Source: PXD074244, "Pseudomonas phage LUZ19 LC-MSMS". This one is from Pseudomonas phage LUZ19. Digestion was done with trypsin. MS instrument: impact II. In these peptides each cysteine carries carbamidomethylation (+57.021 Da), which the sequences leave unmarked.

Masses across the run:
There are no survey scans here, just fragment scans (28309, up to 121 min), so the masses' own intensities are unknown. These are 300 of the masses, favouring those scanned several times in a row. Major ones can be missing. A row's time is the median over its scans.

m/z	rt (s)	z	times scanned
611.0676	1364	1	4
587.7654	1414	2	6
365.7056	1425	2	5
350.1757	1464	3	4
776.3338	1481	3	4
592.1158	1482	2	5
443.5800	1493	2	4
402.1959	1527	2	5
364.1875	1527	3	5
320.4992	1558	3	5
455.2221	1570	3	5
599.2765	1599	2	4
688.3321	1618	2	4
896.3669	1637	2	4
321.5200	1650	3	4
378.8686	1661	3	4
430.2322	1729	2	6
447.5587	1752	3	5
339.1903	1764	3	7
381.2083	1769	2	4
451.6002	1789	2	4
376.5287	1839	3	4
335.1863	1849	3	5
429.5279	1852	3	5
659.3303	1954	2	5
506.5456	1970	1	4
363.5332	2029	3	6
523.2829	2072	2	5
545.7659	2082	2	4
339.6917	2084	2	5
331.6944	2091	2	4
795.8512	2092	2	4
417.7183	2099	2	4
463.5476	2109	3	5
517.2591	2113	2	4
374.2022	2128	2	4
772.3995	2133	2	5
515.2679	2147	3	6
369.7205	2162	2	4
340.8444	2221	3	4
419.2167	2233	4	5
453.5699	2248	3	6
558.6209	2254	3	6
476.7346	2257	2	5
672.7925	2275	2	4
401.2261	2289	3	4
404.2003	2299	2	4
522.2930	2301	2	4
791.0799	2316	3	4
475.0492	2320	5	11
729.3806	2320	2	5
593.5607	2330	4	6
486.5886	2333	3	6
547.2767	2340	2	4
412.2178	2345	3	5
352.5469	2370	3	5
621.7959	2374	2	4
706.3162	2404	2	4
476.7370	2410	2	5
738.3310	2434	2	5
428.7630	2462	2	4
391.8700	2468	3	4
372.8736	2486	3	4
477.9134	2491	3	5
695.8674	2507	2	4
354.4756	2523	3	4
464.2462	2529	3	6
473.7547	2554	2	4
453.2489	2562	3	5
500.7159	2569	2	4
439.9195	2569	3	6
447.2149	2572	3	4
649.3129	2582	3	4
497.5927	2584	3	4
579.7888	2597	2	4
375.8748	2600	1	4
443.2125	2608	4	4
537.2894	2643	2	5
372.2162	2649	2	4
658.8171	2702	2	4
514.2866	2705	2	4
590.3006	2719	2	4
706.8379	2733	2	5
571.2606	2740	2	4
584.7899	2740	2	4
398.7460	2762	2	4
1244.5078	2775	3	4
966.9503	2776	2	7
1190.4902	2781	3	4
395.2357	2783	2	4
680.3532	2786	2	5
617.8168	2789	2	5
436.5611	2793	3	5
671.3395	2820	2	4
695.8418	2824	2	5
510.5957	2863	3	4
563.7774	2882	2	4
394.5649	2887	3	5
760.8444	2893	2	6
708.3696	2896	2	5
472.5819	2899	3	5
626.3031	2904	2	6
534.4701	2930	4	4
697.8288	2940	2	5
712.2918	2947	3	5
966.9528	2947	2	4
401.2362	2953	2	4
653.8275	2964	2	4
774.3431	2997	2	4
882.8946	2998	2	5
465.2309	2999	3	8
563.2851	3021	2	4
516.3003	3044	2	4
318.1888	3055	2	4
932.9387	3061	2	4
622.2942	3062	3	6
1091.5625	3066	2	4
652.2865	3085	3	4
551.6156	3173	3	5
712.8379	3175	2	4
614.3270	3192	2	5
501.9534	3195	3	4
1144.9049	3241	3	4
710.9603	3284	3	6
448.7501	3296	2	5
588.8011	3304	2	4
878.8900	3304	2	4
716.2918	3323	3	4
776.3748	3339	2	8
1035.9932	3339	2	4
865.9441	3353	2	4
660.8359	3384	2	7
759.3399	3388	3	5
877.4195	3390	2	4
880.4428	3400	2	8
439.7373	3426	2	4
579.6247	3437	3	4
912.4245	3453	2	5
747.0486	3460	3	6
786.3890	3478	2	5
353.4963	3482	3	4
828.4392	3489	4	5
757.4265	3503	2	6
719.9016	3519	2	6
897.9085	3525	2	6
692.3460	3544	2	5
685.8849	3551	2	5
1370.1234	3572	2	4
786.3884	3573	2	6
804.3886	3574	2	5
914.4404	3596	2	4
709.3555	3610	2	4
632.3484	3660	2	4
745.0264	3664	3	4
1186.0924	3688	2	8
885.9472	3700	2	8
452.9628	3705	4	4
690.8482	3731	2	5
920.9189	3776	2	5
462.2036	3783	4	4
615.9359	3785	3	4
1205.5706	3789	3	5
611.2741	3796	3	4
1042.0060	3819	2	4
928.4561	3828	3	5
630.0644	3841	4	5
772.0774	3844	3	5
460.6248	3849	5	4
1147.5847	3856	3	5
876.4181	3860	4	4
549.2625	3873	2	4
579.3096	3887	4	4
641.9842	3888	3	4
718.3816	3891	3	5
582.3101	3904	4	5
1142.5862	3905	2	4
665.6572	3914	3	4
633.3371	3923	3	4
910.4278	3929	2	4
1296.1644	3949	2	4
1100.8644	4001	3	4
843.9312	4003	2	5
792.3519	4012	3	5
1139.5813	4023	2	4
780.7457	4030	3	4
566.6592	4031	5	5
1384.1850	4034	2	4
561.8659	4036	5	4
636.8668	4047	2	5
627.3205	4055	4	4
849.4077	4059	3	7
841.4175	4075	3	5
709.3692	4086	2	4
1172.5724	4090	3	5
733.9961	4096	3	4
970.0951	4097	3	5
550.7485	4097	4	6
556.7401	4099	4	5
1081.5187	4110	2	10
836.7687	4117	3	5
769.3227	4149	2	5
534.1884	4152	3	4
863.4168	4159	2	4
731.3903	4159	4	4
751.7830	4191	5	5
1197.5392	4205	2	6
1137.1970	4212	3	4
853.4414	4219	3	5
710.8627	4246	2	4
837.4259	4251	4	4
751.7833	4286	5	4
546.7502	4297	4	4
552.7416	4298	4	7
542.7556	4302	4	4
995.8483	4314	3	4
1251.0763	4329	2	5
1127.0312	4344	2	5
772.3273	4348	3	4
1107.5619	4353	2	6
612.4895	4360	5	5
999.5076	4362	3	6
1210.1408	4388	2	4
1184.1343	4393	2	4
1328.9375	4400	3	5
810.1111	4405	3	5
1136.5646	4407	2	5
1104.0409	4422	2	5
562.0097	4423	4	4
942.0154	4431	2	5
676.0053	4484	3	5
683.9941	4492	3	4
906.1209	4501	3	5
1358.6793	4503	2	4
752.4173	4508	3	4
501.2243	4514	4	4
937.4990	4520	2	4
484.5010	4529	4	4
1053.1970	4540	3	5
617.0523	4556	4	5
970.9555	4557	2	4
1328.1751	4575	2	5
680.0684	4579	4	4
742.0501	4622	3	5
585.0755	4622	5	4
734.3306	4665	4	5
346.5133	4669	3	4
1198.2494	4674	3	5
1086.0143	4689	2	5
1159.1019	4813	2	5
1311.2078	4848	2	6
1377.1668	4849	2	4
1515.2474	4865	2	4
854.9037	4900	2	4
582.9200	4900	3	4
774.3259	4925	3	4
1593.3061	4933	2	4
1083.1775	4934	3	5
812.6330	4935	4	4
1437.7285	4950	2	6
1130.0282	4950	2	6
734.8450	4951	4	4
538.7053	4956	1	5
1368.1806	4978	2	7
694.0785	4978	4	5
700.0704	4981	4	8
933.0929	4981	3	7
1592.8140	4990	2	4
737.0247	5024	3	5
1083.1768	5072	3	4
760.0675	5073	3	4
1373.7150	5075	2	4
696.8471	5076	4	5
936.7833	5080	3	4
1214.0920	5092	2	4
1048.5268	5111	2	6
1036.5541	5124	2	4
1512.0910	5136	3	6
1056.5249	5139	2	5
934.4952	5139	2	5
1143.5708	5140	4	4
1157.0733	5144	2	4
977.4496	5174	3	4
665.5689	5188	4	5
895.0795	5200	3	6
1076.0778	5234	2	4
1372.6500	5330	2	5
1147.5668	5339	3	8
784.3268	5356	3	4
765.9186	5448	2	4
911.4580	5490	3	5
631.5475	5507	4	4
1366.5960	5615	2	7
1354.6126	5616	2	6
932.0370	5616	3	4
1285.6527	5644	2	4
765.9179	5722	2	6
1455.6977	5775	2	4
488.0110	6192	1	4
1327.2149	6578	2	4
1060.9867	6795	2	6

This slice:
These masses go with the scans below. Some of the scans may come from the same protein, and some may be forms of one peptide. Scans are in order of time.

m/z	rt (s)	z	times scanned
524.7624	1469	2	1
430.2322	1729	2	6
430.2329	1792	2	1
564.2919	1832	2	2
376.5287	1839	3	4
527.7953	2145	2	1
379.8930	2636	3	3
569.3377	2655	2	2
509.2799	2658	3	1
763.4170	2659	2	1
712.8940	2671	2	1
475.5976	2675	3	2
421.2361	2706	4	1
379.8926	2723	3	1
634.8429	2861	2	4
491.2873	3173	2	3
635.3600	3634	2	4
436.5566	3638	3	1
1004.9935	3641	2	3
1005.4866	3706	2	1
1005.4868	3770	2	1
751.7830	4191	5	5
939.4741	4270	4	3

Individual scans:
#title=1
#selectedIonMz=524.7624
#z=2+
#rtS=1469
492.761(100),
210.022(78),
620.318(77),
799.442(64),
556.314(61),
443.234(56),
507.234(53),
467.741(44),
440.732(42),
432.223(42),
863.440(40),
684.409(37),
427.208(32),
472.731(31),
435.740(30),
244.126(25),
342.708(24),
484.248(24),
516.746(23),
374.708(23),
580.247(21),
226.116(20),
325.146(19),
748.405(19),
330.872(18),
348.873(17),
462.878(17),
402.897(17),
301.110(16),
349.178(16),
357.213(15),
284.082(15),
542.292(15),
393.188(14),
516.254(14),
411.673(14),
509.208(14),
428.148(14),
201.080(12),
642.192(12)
Best match: NADKLNAM[+15.9949]R (prob. 98%)
Source protein: Internal virion protein (gp36, A9J7C3)
Fragment assignments:
393.19,y3
507.23,y4
620.32,y5
748.41,y6
374.71,y6 2+
863.44,y7
432.22,y7 2+
467.74,y8 2+
542.29,b5
443.23,y4-CH4SO
684.41,y6-CH4SO
342.71,y6-CH4SO 2+
799.44,y7-CH4SO
435.74,y8-CH4SO 2+
492.76,precursor-CH4SO 2+
516.25,precursor-NH3 2+
357.21,DKL internal

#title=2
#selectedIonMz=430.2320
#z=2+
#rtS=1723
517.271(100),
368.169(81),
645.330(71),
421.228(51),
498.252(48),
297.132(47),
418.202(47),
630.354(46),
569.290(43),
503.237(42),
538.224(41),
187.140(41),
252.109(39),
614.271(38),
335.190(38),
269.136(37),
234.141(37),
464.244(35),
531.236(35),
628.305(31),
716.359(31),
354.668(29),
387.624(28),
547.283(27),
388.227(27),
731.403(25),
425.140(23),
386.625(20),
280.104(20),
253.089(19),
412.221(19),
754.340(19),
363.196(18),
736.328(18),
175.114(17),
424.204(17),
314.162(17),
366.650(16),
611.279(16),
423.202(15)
Best match: TIQVGEGR (prob. 80%); another sequence or form (prob. 20%)
Source protein: Internal virion protein (gp36, A9J7C3), if the peptide is right
Fragment assignments:
418.20,y4
517.27,y5
645.33,y6
628.31,y6-NH3
314.16,y6-H2O 2+
421.23,precursor-H2O 2+

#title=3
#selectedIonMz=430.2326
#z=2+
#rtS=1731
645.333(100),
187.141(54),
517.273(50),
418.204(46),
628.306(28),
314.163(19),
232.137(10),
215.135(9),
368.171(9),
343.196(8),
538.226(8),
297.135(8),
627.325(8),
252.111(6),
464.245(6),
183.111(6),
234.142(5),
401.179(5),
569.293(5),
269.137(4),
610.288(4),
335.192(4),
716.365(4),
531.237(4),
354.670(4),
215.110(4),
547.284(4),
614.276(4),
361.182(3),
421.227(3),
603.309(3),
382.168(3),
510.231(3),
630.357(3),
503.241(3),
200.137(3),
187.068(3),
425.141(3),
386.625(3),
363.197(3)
Best match: TIQVGEGR (prob. 90%)
Source protein: Internal virion protein (gp36, A9J7C3)
Fragment assignments:
232.14,y2
361.18,y3
418.20,y4
517.27,y5
645.33,y6
215.14,b2
343.20,b3
215.11,y2-NH3
401.18,y4-NH3
627.33,y6-H2O
628.31,y6-NH3
314.16,y6-H2O 2+
187.14,a2
421.23,precursor-H2O 2+

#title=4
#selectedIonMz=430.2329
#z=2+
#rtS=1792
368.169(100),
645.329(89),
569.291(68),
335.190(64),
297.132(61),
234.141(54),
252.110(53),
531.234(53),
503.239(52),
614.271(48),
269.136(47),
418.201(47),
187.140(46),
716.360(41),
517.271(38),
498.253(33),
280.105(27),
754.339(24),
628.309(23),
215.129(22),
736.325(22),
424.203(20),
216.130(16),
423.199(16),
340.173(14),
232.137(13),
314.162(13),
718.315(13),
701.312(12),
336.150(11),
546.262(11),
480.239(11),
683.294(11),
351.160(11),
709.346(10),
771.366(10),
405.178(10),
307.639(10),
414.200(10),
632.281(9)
Same precursor as scan 3. Shared peaks include that scan's y2, y4, y5 and y6.
Best match: TIQVGEGR (prob. 90%)
Source protein: Internal virion protein (gp36, A9J7C3)
Fragment assignments:
232.14,y2
418.20,y4
517.27,y5
645.33,y6
628.31,y6-NH3
314.16,y6-H2O 2+

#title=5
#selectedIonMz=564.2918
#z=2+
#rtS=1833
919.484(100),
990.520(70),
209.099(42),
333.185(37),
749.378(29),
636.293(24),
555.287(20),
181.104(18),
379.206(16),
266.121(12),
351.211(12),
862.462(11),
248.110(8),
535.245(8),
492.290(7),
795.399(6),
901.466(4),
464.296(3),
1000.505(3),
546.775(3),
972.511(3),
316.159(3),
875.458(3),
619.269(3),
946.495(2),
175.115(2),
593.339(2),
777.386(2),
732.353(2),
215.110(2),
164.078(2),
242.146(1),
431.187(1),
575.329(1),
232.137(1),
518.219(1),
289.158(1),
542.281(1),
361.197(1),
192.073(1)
Best match: HAGLLTSDTGR (prob. 99%)
Source protein: Internal virion protein (gp36, A9J7C3)
Fragment assignments:
232.14,y2
333.19,y3
535.25,y5
636.29,y6
749.38,y7
862.46,y8
919.48,y9
990.52,y10
209.10,b2
266.12,b3
379.21,b4
492.29,b5
593.34,b6
795.40,b8
215.11,y2-NH3
316.16,y3-NH3
431.19,y4-NH3
518.22,y5-NH3
619.27,y6-NH3
732.35,y7-NH3
901.47,y9-H2O
972.51,y10-H2O
248.11,b3-H2O
361.20,b4-H2O
575.33,b6-H2O
777.39,b8-H2O
351.21,a4
464.30,a5
555.29,precursor-H2O 2+

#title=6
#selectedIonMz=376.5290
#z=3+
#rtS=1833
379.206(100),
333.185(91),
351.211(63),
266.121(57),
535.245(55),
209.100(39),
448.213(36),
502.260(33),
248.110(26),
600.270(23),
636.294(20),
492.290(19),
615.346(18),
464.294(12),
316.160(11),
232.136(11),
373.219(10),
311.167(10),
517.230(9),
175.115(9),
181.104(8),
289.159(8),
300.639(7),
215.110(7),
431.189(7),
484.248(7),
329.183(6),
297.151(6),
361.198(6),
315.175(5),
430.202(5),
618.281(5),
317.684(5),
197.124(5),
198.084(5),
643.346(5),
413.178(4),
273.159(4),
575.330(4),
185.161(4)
Same neutral mass as scan 5, in a different charge state and at about the same time. The peaks in common include that scan's b2, b3, b4, b5, y2, y3, y5 and y6.
Best match: HAGLLTSDTGR (prob. 99%)
Source protein: Internal virion protein (gp36, A9J7C3)
Fragment assignments:
175.12,y1
232.14,y2
333.19,y3
448.21,y4
535.25,y5
636.29,y6
209.10,b2
266.12,b3
379.21,b4
492.29,b5
215.11,y2-NH3
315.18,y3-H2O
316.16,y3-NH3
430.20,y4-H2O
431.19,y4-NH3
517.23,y5-H2O
618.28,y6-H2O
248.11,b3-H2O
361.20,b4-H2O
181.10,b4-H2O 2+
575.33,b6-H2O
351.21,a4
464.29,a5

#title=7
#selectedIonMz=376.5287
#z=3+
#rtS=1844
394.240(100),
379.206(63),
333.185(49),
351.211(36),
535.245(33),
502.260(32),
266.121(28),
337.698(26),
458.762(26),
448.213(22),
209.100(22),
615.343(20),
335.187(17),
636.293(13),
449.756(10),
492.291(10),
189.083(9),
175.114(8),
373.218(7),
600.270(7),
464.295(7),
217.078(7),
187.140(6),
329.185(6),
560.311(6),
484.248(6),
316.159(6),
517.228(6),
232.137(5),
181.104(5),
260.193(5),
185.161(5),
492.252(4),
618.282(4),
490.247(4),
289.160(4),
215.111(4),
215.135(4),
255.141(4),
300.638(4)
The same precursor as scan 6 and at about the same time. Recurring here: scan 6's b3, b4, b5, y2, y3, y4, y5 and y6.
Best match: HAGLLTSDTGR (prob. 99%)
Source protein: Internal virion protein (gp36, A9J7C3)
Fragment assignments:
232.14,y2
333.19,y3
448.21,y4
535.25,y5
636.29,y6
209.10,b2
266.12,b3
379.21,b4
492.29,b5
215.11,y2-NH3
316.16,y3-NH3
517.23,y5-H2O
618.28,y6-H2O
181.10,b4-H2O 2+
351.21,a4
464.30,a5
217.08,DT internal

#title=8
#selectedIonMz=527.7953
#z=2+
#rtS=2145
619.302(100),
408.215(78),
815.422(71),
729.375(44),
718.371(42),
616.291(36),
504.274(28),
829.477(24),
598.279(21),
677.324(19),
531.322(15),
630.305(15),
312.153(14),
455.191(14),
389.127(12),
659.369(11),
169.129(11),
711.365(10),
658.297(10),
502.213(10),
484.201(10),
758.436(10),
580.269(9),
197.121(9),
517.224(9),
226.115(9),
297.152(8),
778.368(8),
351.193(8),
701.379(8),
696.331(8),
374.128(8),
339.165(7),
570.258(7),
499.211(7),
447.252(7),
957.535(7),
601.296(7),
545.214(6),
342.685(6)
Best match: PQAVGNEVLK (prob. 85%); another sequence or form (prob. 15%)
Source protein: Internal virion protein (gp36, A9J7C3)
Fragment assignments:
659.37,y6
758.44,y7
829.48,y8
957.54,y9
226.12,b2
297.15,b3
696.33,b7
778.37,b8-NH3

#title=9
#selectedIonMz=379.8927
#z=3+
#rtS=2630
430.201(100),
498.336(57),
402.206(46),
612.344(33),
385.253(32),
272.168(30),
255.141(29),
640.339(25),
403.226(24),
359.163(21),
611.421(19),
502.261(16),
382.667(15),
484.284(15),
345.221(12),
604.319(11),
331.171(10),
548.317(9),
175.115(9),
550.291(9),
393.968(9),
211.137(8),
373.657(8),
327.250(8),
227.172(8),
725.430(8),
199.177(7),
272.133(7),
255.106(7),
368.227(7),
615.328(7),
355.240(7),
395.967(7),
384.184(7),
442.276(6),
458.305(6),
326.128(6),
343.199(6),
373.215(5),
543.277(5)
Best match: RDSAPLILPR (prob. 99%)
Source protein: Internal virion protein (gp36, A9J7C3)
Fragment assignments:
175.12,y1
272.17,y2
385.25,y3
498.34,y4
611.42,y5
272.13,b2
359.16,b3
430.20,b4
640.34,b6
255.14,y2-NH3
368.23,y3-NH3
255.11,b2-NH3
331.17,a3
402.21,a4
612.34,a6
227.17,LI internal
Likely co-fragmented peptide: RVVETFIDR (3+), giving b3 355.24, y3 403.23, b4 484.28, y4 550.29

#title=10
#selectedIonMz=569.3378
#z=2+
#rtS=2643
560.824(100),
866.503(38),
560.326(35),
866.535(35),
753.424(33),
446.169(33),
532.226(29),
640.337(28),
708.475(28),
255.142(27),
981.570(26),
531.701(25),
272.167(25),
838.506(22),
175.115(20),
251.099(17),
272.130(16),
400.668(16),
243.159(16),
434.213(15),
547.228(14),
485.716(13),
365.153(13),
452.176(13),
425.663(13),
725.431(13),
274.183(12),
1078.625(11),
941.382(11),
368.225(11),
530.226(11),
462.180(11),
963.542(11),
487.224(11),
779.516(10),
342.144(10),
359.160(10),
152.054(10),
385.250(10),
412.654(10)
Same neutral mass as scan 9, in a different charge state and at about the same time. The peaks in common include scan 9's b2, b3, b6, y1, y2 and y3.
Best match: RDSAPLILPR (prob. 99%)
Source protein: Internal virion protein (gp36, A9J7C3)
Fragment assignments:
175.12,y1
272.17,y2
385.25,y3
708.48,y6
779.52,y7
866.54,y8
981.57,y9
272.13,b2
359.16,b3
640.34,b6
753.42,b7
866.50,b8
963.54,b9
255.14,y2-NH3
368.23,y3-NH3
342.14,b3-NH3
838.51,a8
560.33,precursor-H2O 2+
560.82,precursor-NH3 2+

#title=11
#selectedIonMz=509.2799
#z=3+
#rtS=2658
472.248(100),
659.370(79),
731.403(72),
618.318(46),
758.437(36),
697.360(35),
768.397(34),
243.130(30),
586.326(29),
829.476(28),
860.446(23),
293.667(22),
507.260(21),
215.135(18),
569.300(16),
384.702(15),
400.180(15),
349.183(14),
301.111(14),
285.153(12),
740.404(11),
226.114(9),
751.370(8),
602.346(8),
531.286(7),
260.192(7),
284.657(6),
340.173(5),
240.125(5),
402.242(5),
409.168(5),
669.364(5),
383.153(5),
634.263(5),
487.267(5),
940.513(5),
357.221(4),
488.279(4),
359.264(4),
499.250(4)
Relative to scan 8, the neutral mass is about 471.24 Da heavier. Recurring here: scan 8's y6, y7 and y8. Shifted by that mass: scan 8's b2 to 697.36 (b6 here), b3 to 768.40 (b7 here).
Best match: TRVDPQAVGNEVLK (prob. 99%)
Source protein: Internal virion protein (gp36, A9J7C3)
Fragment assignments:
260.19,y2
359.26,y3
602.35,y5
659.37,y6
758.44,y7
829.48,y8
357.22,b3
472.25,b4
569.30,b5
285.15,b5 2+
697.36,b6
349.18,b6 2+
768.40,b7
384.70,b7 2+
940.51,y9-NH3
751.37,b7-NH3
669.36,a6
740.40,a7
301.11,GNE internal
400.18,VGNE internal

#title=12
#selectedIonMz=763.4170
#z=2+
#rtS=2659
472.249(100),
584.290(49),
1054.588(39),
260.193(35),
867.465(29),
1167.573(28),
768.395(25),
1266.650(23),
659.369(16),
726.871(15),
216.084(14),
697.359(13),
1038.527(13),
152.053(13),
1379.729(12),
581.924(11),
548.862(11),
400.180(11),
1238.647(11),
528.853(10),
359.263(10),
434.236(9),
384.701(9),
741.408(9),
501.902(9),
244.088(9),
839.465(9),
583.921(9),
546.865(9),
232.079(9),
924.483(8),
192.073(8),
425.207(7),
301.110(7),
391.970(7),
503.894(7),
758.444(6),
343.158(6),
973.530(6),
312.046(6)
The same neutral mass as scan 11, in a different charge state and at about the same time. The peaks in common include scan 11's b4, b6, b7, b7 2+, y2, y3, y6 and y7.
Best match: TRVDPQAVGNEVLK (prob. 99%)
Source protein: Internal virion protein (gp36, A9J7C3)
Fragment assignments:
260.19,y2
359.26,y3
659.37,y6
758.44,y7
1054.59,y10
472.25,b4
697.36,b6
768.40,b7
384.70,b7 2+
867.47,b8
434.24,b8 2+
924.48,b9
1038.53,b10
1167.57,b11
584.29,b11 2+
1266.65,b12
1379.73,b13
741.41,y7-NH3
839.47,a8
1238.65,a12
343.16,NEV internal
400.18,VGNE internal

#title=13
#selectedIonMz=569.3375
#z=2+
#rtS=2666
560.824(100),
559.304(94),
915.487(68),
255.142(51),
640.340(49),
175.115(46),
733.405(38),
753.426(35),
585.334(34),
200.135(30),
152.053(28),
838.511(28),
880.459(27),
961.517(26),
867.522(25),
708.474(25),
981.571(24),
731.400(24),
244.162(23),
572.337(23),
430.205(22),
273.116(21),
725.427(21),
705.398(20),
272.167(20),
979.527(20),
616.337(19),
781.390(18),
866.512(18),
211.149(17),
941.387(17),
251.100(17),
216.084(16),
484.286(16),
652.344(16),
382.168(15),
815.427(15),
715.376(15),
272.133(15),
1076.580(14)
Same precursor as scan 10 and at about the same time. Recurring here: scan 10's b2, b6, b7, b8, y2, y6 and y9.
Best match: RDSAPLILPR (prob. 99%)
Source protein: Internal virion protein (gp36, A9J7C3)
Fragment assignments:
272.17,y2
708.47,y6
981.57,y9
272.13,b2
430.21,b4
640.34,b6
753.43,b7
866.51,b8
255.14,y2-NH3
725.43,a7
838.51,a8
560.82,precursor-NH3 2+

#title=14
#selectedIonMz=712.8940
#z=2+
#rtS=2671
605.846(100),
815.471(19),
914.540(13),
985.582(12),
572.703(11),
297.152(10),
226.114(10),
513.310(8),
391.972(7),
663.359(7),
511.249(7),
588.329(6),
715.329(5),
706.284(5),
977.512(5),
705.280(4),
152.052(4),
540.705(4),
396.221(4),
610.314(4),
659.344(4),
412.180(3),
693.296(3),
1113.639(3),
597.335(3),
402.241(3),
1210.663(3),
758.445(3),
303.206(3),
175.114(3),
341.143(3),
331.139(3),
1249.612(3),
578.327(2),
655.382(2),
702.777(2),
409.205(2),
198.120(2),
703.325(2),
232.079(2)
Best match: VDPQAVGNEVLKR (prob. 99%)
Source protein: Internal virion protein (gp36, A9J7C3)
Fragment assignments:
758.45,y6
815.47,y7
914.54,y8
985.58,y9
1113.64,y10
605.85,y11 2+
663.36,y12 2+
511.25,b5
610.31,b6
597.34,y11-NH3 2+
297.15,PQA internal
341.14,DPQ internal
396.22,PQAV internal
412.18,DPQA internal

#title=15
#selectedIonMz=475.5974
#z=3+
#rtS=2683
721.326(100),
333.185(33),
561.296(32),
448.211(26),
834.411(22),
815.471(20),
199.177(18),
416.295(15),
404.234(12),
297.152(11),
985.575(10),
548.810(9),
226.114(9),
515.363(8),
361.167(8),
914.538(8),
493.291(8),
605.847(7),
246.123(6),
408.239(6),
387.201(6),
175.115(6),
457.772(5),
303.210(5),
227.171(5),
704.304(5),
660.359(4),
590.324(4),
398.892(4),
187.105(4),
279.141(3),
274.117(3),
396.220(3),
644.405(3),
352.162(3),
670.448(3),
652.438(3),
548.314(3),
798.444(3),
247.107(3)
The same neutral mass as scan 14, in a different charge state and at about the same time. The peaks in common include scan 14's y7, y8, y9 and y11 2+.
Best match: VDPQAVGNEVLKR (prob. 99%)
Source protein: Internal virion protein (gp36, A9J7C3)
Fragment assignments:
303.21,y2
416.30,y3
515.36,y4
644.41,y5
815.47,y7
408.24,y7 2+
914.54,y8
457.77,y8 2+
985.58,y9
493.29,y9 2+
605.85,y11 2+
404.23,y11 3+
798.44,y7-NH3
548.31,y10-H2O 2+
548.81,y10-NH3 2+
187.11,a2
297.15,PQA internal
396.22,PQAV internal

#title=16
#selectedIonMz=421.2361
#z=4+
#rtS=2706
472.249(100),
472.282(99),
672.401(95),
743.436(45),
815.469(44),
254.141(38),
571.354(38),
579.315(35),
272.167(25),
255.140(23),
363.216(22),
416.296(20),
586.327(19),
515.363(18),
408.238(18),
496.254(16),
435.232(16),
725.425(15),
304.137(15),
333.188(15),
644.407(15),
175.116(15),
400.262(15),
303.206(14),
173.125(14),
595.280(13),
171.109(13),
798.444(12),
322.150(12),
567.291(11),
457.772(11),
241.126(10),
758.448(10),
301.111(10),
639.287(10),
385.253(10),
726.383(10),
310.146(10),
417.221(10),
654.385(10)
Compared with scan 12, this peptide measures about 156.10 Da heavier. Shared peaks include that scan's b4. Moved by the same mass: scan 12's y2 to 416.30 (y3 here), y3 to 515.36 (y4 here), y6 to 815.47 (y7 here).
Best match: TRVDPQAVGNEVLKR (prob. 99%)
Source protein: Internal virion protein (gp36, A9J7C3)
Fragment assignments:
175.12,y1
416.30,y3
515.36,y4
644.41,y5
758.45,y6
815.47,y7
408.24,y7 2+
457.77,y8 2+
472.25,b4
798.44,y7-NH3
241.13,b2-NH3
301.11,GNE internal

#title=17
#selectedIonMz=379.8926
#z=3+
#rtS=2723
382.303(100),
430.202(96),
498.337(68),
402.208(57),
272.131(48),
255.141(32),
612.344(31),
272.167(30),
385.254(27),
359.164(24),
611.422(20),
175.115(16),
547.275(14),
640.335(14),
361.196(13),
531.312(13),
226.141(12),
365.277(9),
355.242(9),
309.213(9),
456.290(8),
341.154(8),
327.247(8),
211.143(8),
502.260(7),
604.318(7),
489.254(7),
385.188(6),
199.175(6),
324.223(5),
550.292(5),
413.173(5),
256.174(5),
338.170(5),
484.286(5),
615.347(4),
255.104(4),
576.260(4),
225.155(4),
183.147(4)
Same precursor as scan 9, but 2 min later. Recurring here: scan 9's b3, b4, b6, y1, y2, y3, y4 and y5.
Best match: RDSAPLILPR (prob. 99%)
Source protein: Internal virion protein (gp36, A9J7C3)
Fragment assignments:
175.12,y1
272.17,y2
385.25,y3
498.34,y4
611.42,y5
272.13,b2
359.16,b3
430.20,b4
640.34,b6
255.14,y2-NH3
255.10,b2-NH3
341.15,b3-H2O
413.17,b4-NH3
402.21,a4
612.34,a6
183.15,PL-CO internal
211.14,PL internal
324.22,PLI internal

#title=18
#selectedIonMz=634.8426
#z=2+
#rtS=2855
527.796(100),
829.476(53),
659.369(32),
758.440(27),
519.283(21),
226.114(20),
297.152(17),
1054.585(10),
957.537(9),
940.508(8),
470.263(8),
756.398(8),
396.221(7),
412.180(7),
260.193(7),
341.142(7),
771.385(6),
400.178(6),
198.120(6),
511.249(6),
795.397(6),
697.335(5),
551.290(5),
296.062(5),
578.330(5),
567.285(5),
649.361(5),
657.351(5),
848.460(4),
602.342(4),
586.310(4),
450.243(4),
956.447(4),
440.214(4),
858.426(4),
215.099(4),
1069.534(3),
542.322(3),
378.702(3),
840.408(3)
Against scan 15, the neutral mass is about 156.10 Da lighter. Moved by the same mass, divided by the ion's charge: scan 15's y3 to 260.19 (y2 here), y7 to 659.37 (y6 here), y8 to 758.44 (y7 here), y9 to 829.48 (y8 here), y11 2+ to 527.80 (y10 2+ here).
Best match: VDPQAVGNEVLK (prob. 99%)
Source protein: Internal virion protein (gp36, A9J7C3)
Fragment assignments:
260.19,y2
602.34,y5
659.37,y6
758.44,y7
829.48,y8
957.54,y9
1054.59,y10
527.80,y10 2+
215.10,b2
440.21,b4
511.25,b5
940.51,y9-NH3
470.26,y9-H2O 2+
519.28,y10-NH3 2+
341.14,DPQ internal
396.22,PQAV internal
400.18,VGNE internal
412.18,DPQA internal
567.29,PQAVGN internal

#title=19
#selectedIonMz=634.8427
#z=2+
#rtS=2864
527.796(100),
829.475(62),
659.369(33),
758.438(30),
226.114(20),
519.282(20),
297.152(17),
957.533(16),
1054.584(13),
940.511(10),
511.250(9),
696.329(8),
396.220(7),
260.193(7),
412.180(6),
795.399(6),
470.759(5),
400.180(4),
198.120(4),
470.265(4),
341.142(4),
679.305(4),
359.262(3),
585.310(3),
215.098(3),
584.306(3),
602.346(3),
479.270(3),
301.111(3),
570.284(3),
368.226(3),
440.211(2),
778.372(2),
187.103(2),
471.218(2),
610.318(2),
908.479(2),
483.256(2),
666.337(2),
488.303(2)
The same precursor as scan 18 and at about the same time. Recurring here: scan 18's y2, y5, y6, y7, y8, y9, y10 and y10 2+.
Best match: VDPQAVGNEVLK (prob. 99%)
Source protein: Internal virion protein (gp36, A9J7C3)
Fragment assignments:
260.19,y2
359.26,y3
488.30,y4
602.35,y5
659.37,y6
758.44,y7
829.48,y8
957.53,y9
479.27,y9 2+
1054.58,y10
527.80,y10 2+
585.31,y11 2+
440.21,b4
511.25,b5
610.32,b6
940.51,y9-NH3
470.27,y9-H2O 2+
470.76,y9-NH3 2+
519.28,y10-NH3 2+
483.26,a5
297.15,PQA internal
301.11,GNE internal
341.14,DPQ internal
396.22,PQAV internal
400.18,VGNE internal
412.18,DPQA internal

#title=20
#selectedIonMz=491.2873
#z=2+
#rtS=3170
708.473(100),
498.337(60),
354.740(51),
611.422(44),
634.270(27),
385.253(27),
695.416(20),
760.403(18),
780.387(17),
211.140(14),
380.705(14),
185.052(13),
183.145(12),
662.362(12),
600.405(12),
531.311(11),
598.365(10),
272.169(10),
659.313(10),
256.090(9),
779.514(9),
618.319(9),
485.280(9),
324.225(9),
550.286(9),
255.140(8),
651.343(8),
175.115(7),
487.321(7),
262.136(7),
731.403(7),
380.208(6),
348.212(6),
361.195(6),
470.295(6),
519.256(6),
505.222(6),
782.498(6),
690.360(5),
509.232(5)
Compared with scan 17, the neutral mass is about 156.10 Da lighter. Recurring here: that scan's y2, y3, y4 and y5.
Best match: DSAPLILPR (prob. 99%)
Source protein: Internal virion protein (gp36, A9J7C3)
Fragment assignments:
272.17,y2
385.25,y3
498.34,y4
611.42,y5
708.47,y6
354.74,y6 2+
779.51,y7
256.09,b3-H2O
324.23,PLI internal

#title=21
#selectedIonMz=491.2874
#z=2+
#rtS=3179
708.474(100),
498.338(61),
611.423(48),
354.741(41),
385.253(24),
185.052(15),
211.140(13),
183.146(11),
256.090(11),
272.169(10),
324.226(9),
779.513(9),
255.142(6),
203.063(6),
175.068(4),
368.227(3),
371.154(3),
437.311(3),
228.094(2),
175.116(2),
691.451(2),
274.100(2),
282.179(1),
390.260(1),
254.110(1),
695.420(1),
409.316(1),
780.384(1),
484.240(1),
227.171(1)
Same precursor as scan 20 and at about the same time. Recurring here: that scan's y2, y3, y4, y5, y6, y6 2+ and y7.
Best match: DSAPLILPR (prob. 99%)
Source protein: Internal virion protein (gp36, A9J7C3)
Fragment assignments:
175.12,y1
272.17,y2
385.25,y3
498.34,y4
611.42,y5
708.47,y6
354.74,y6 2+
779.51,y7
390.26,y7 2+
203.06,b2
274.10,b3
371.15,b4
484.24,b5
255.14,y2-NH3
368.23,y3-NH3
691.45,y6-NH3
185.05,b2-H2O
256.09,b3-H2O
175.07,a2
282.18,APL internal
324.23,PLI internal
437.31,PLIL internal

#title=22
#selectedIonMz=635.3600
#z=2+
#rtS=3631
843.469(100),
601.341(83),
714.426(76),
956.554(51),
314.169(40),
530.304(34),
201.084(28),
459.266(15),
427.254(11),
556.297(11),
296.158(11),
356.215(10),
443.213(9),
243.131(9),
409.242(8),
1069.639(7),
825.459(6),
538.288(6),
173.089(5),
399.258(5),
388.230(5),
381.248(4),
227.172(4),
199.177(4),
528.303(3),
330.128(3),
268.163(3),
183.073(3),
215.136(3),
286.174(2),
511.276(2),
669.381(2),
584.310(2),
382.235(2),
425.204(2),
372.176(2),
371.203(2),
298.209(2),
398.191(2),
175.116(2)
Best match: EALLEIAAANVR (prob. 99%)
Source protein: Internal virion protein (gp36, A9J7C3)
Fragment assignments:
175.12,y1
388.23,y3
459.27,y4
530.30,y5
601.34,y6
714.43,y7
843.47,y8
956.55,y9
1069.64,y10
201.08,b2
314.17,b3
427.25,b4
556.30,b5
669.38,b6
371.20,y3-NH3
584.31,y6-NH3
825.46,y8-H2O
183.07,b2-H2O
296.16,b3-H2O
409.24,b4-H2O
538.29,b5-H2O
173.09,a2
286.17,a3
399.26,a4
528.30,a5
356.22,LLE internal

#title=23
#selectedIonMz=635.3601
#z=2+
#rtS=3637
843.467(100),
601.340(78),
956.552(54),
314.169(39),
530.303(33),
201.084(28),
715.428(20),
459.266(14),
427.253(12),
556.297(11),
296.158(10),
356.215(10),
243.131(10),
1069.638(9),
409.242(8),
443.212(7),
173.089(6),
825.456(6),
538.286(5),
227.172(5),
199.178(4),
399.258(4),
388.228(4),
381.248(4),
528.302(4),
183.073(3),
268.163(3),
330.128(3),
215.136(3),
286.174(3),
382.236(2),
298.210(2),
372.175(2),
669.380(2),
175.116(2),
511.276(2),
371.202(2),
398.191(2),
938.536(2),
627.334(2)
Same precursor as scan 22 and at about the same time. The peaks in common include that scan's y1, y3, y4, y5, y6, y8, y9 and y10.
Best match: EALLEIAAANVR (prob. 99%)
Source protein: Internal virion protein (gp36, A9J7C3)
Fragment assignments:
175.12,y1
388.23,y3
459.27,y4
530.30,y5
601.34,y6
843.47,y8
956.55,y9
1069.64,y10
201.08,b2
314.17,b3
427.25,b4
556.30,b5
669.38,b6
371.20,y3-NH3
825.46,y8-H2O
938.54,y9-H2O
183.07,b2-H2O
296.16,b3-H2O
409.24,b4-H2O
538.29,b5-H2O
173.09,a2
286.17,a3
399.26,a4
528.30,a5
298.21,ALL internal
356.22,LLE internal

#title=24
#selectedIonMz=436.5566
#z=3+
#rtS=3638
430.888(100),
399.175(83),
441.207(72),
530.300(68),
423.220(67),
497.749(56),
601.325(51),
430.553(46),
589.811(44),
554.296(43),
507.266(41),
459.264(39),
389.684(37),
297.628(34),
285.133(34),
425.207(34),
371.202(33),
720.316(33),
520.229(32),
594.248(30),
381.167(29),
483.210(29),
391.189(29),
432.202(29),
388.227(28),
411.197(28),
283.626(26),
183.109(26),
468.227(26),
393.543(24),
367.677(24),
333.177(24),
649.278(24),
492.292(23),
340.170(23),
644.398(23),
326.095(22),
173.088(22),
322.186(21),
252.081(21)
Compared with scan 23, this peptide measures about 37.94 Da heavier. Recurring here: scan 23's y3, y4 and y5.
Best match: EALLEIAAANVR plus a calcium ion in place of two protons (+37.947 Da), site not determined (prob. 90%)
Source protein: Internal virion protein (gp36, A9J7C3)
Fragment assignments:
388.23,y3
459.26,y4
530.30,y5
441.21,y8 2+
497.75,y9 2+
554.30,y10 2+
589.81,y11 2+
393.54,y11 3+
371.20,y3-NH3
432.20,y8-H2O 2+
173.09,a2
430.55,precursor-H2O 3+

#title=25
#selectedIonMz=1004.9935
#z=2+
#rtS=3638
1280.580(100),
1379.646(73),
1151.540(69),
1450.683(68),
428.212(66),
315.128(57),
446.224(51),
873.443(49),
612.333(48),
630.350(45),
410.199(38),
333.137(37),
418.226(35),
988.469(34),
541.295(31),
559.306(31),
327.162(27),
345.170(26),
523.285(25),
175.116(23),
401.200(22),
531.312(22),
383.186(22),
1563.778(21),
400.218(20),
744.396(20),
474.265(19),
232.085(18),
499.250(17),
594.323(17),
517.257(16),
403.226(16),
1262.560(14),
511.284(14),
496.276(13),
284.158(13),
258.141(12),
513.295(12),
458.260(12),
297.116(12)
Best match: TSGSLLAVEYDENGVALDR (prob. 99%)
Source protein: Internal virion protein (gp36, A9J7C3)
Fragment assignments:
175.12,y1
403.23,y3
474.27,y4
744.40,y7
873.44,y8
988.47,y9
1151.54,y10
1280.58,y11
1450.68,y13
1563.78,y14
333.14,b4
446.22,b5
559.31,b6
630.35,b7
1379.65,b13
1262.56,y11-H2O
315.13,b4-H2O
428.21,b5-H2O
541.30,b6-H2O
612.33,b7-H2O
418.23,a5
531.31,a6

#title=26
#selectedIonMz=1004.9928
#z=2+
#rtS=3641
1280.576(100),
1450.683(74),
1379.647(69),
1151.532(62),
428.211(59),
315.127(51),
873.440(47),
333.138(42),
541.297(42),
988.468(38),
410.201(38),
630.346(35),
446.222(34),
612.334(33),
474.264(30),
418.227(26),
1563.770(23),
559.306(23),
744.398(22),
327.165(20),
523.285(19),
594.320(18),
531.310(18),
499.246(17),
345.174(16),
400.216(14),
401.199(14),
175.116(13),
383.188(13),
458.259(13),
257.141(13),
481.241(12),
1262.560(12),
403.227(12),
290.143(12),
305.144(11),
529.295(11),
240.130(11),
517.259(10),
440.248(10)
The same precursor as scan 25 and at about the same time. Recurring here: scan 25's y4, y7, y8, y9, y10, y11, y13 and y14.
Best match: TSGSLLAVEYDENGVALDR (prob. 99%)
Source protein: Internal virion protein (gp36, A9J7C3)
Fragment assignments:
175.12,y1
290.14,y2
403.23,y3
474.26,y4
744.40,y7
873.44,y8
988.47,y9
1151.53,y10
1280.58,y11
1450.68,y13
1563.77,y14
333.14,b4
446.22,b5
559.31,b6
630.35,b7
1379.65,b13
1262.56,y11-H2O
315.13,b4-H2O
428.21,b5-H2O
541.30,b6-H2O
612.33,b7-H2O
305.14,a4
418.23,a5
531.31,a6
345.17,SGSL internal

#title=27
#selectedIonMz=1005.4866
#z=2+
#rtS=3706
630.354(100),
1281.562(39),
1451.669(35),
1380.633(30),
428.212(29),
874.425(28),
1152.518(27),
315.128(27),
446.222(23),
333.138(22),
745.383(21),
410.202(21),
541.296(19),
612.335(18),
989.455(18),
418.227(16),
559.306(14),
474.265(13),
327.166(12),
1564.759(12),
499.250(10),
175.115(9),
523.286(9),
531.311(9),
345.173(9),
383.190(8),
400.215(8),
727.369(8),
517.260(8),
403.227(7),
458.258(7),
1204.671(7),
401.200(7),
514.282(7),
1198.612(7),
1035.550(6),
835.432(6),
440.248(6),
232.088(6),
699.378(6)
Compared with scan 25, the neutral mass is about 0.99 Da heavier. Shared peaks include that scan's b4, b5, b6, b7, y3 and y4. Shifted by that mass: that scan's b13 to 1380.63, y7 to 745.38, y8 to 874.43, y9 to 989.46, y10 to 1152.52.
Best match: TSGSLLAVEYDEN[+0.9840]GVALDR (prob. 95%)
Source protein: Internal virion protein (gp36, A9J7C3)
Fragment assignments:
403.23,y3
474.27,y4
745.38,y7
874.43,y8
989.46,y9
1152.52,y10
1281.56,y11
1451.67,y13
1564.76,y14
333.14,b4
446.22,b5
559.31,b6
630.35,b7
1380.63,b13
727.37,y7-H2O
315.13,b4-H2O
428.21,b5-H2O
541.30,b6-H2O
612.34,b7-H2O
418.23,a5
531.31,a6

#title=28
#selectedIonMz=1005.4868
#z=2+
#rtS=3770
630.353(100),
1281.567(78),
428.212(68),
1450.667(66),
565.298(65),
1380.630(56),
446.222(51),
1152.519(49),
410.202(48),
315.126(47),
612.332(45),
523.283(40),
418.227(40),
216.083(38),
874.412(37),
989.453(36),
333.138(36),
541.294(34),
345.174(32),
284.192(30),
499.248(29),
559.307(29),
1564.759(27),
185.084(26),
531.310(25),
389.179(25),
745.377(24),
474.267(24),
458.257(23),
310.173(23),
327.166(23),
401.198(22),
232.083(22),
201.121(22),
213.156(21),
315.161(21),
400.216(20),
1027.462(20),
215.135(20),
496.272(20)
The same precursor as scan 27. Shared peaks include that scan's b13, y4, y7, y8, y9, y10, y11 and y14.
Best match: TSGSLLAVEYDEN[+0.9840]GVALDR (prob. 98%)
Source protein: Internal virion protein (gp36, A9J7C3)
Fragment assignments:
474.27,y4
745.38,y7
874.41,y8
989.45,y9
1152.52,y10
1281.57,y11
1564.76,y14
333.14,b4
446.22,b5
559.31,b6
630.35,b7
1380.63,b13
315.13,b4-H2O
428.21,b5-H2O
541.29,b6-H2O
612.33,b7-H2O
418.23,a5
531.31,a6
201.12,SL internal
345.17,SGSL internal

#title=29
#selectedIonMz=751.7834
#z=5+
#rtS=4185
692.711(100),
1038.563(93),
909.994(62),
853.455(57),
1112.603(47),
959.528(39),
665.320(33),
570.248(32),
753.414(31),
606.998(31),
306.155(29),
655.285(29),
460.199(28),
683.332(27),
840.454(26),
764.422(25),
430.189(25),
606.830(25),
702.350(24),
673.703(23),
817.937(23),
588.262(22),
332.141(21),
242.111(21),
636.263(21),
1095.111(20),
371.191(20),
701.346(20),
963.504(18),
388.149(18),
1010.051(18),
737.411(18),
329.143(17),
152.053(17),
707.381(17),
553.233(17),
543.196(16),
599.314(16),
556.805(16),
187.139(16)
Best match: GTTAEQLFGTNDTETIGTVLAEQHKPHVEGLLGYK (prob. 90%)
Source protein: Internal virion protein (gp36, A9J7C3)
Fragment assignments:
1112.60,y10
556.81,y10 2+
753.41,y13 2+
817.94,y14 2+
853.46,y15 2+
909.99,y16 2+
607.00,y16 3+
959.53,y17 2+
1010.05,y18 2+
673.70,y18 3+
1038.56,y19 2+
692.71,y19 3+
1095.11,y20 2+
460.20,b5
588.26,b6
701.35,b7
242.11,b3-H2O
570.25,b6-H2O
683.33,b7-H2O
329.14,AEQ internal
371.19,EQL internal
430.19,TAEQ internal

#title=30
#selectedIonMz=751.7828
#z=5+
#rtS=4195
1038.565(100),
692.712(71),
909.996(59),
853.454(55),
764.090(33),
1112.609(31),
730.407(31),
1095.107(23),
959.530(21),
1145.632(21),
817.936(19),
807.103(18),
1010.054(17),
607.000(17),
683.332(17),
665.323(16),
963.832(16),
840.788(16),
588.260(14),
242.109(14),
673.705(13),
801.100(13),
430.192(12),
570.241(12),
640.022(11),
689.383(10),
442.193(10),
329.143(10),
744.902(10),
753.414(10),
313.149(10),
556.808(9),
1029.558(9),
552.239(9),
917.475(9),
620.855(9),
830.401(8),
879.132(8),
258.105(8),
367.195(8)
The same precursor as scan 29 and at about the same time. The peaks in common include that scan's y16 2+, y16 3+, y17 2+, y18 2+, y18 3+, y19 2+, y19 3+ and y20 2+.
Best match: GTTAEQLFGTNDTETIGTVLAEQHKPHVEGLLGYK (prob. 99%)
Source protein: Internal virion protein (gp36, A9J7C3)
Fragment assignments:
367.20,y3
1112.61,y10
556.81,y10 2+
620.86,y11 2+
689.38,y12 2+
753.41,y13 2+
817.94,y14 2+
853.45,y15 2+
910.00,y16 2+
607.00,y16 3+
959.53,y17 2+
640.02,y17 3+
1010.05,y18 2+
673.71,y18 3+
1038.57,y19 2+
692.71,y19 3+
1095.11,y20 2+
730.41,y20 3+
1145.63,y21 2+
764.09,y21 3+
807.10,y22 3+
840.79,y23 3+
879.13,y24 3+
588.26,b6
744.90,y13-NH3 2+
1029.56,y19-H2O 2+
313.15,b4-H2O
442.19,b5-H2O
683.33,b7-H2O
830.40,b8-H2O
329.14,AEQ internal
430.19,TAEQ internal

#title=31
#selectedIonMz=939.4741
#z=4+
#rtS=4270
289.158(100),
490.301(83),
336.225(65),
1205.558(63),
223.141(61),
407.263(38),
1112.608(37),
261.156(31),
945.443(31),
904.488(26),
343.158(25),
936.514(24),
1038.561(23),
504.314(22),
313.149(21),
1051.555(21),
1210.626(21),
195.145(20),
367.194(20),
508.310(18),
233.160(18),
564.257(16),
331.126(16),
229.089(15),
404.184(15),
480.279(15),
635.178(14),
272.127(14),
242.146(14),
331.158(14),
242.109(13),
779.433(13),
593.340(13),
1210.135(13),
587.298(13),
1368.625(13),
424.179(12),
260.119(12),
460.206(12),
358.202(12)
The same neutral mass as scan 30, in a different charge state. The peaks in common include that scan's y3, y10 and y19 2+.
Best match: GTTAEQLFGTNDTETIGTVLAEQHKPHVEGLLGYK (prob. 90%)
Source protein: Internal virion protein (gp36, A9J7C3)
Fragment assignments:
367.19,y3
480.28,y4
779.43,y7
1112.61,y10
1038.56,y19 2+
1210.14,y22 2+
260.12,b3
331.16,b4
460.21,b5
242.11,b3-H2O
313.15,b4-H2O
1210.63,y22 2+ 13C

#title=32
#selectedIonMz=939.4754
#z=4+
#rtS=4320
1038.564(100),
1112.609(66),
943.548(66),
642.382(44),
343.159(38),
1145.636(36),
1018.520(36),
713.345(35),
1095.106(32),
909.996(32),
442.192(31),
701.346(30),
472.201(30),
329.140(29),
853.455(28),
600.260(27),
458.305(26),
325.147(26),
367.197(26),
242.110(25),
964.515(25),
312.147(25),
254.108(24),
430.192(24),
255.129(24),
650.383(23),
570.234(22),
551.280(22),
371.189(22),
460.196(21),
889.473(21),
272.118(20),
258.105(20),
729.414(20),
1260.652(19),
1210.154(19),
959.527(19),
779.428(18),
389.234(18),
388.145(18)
The same neutral mass as scan 30, at another charge, but 2 min later. Recurring here: that scan's y3, y10, y15 2+, y16 2+, y17 2+, y19 2+, y20 2+ and y21 2+.
Best match: GTTAEQLFGTNDTETIGTVLAEQHKPHVEGLLGYK (prob. 90%)
Source protein: Internal virion protein (gp36, A9J7C3)
Fragment assignments:
367.20,y3
650.38,y6
779.43,y7
1112.61,y10
853.46,y15 2+
910.00,y16 2+
959.53,y17 2+
1038.56,y19 2+
1095.11,y20 2+
1145.64,y21 2+
1210.15,y22 2+
701.35,b7
442.19,b5-H2O
388.15,GTND internal
430.19,TAEQ internal

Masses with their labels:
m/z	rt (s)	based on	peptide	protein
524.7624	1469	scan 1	NADKLNAM[+15.9949]R	gp36
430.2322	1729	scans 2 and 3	TIQVGEGR	gp36
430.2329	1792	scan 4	TIQVGEGR	gp36
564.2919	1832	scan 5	HAGLLTSDTGR	gp36
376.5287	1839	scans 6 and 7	HAGLLTSDTGR	gp36
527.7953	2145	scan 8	PQAVGNEVLK	gp36
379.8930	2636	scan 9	RDSAPLILPR	gp36
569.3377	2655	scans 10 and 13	RDSAPLILPR	gp36
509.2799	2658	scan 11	TRVDPQAVGNEVLK	gp36
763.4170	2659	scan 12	TRVDPQAVGNEVLK	gp36
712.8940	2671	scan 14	VDPQAVGNEVLKR	gp36
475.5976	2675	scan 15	VDPQAVGNEVLKR	gp36
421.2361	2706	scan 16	TRVDPQAVGNEVLKR	gp36
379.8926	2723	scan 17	RDSAPLILPR	gp36
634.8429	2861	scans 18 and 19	VDPQAVGNEVLK	gp36
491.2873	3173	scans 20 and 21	DSAPLILPR	gp36
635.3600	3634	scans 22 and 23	EALLEIAAANVR	gp36
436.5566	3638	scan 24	EALLEIAAANVR + a calcium ion in place of two protons (+37.947 Da) (site open)	gp36
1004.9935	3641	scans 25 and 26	TSGSLLAVEYDENGVALDR	gp36
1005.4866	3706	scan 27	TSGSLLAVEYDEN[+0.9840]GVALDR	gp36
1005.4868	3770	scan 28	TSGSLLAVEYDEN[+0.9840]GVALDR	gp36
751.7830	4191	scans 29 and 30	GTTAEQLFGTNDTETIGTVLAEQHKPHVEGLLGYK	gp36
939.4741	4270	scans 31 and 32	GTTAEQLFGTNDTETIGTVLAEQHKPHVEGLLGYK	gp36

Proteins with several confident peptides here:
- Scans 1, 3, 4, 5, 6, 7, 8, 9, 10, 11, 12, 13, 14, 15, 16, 17, 18, 19, 20, 21, 22, 23, 24, 25, 26, 27, 28, 29, 30, 31 and 32: 13 peptides of Internal virion protein (gp36, A9J7C3). These scans cover residues 573-595, 598-605, 616-660 and 670-712 of its 898 residues. Scan 2 may belong here too.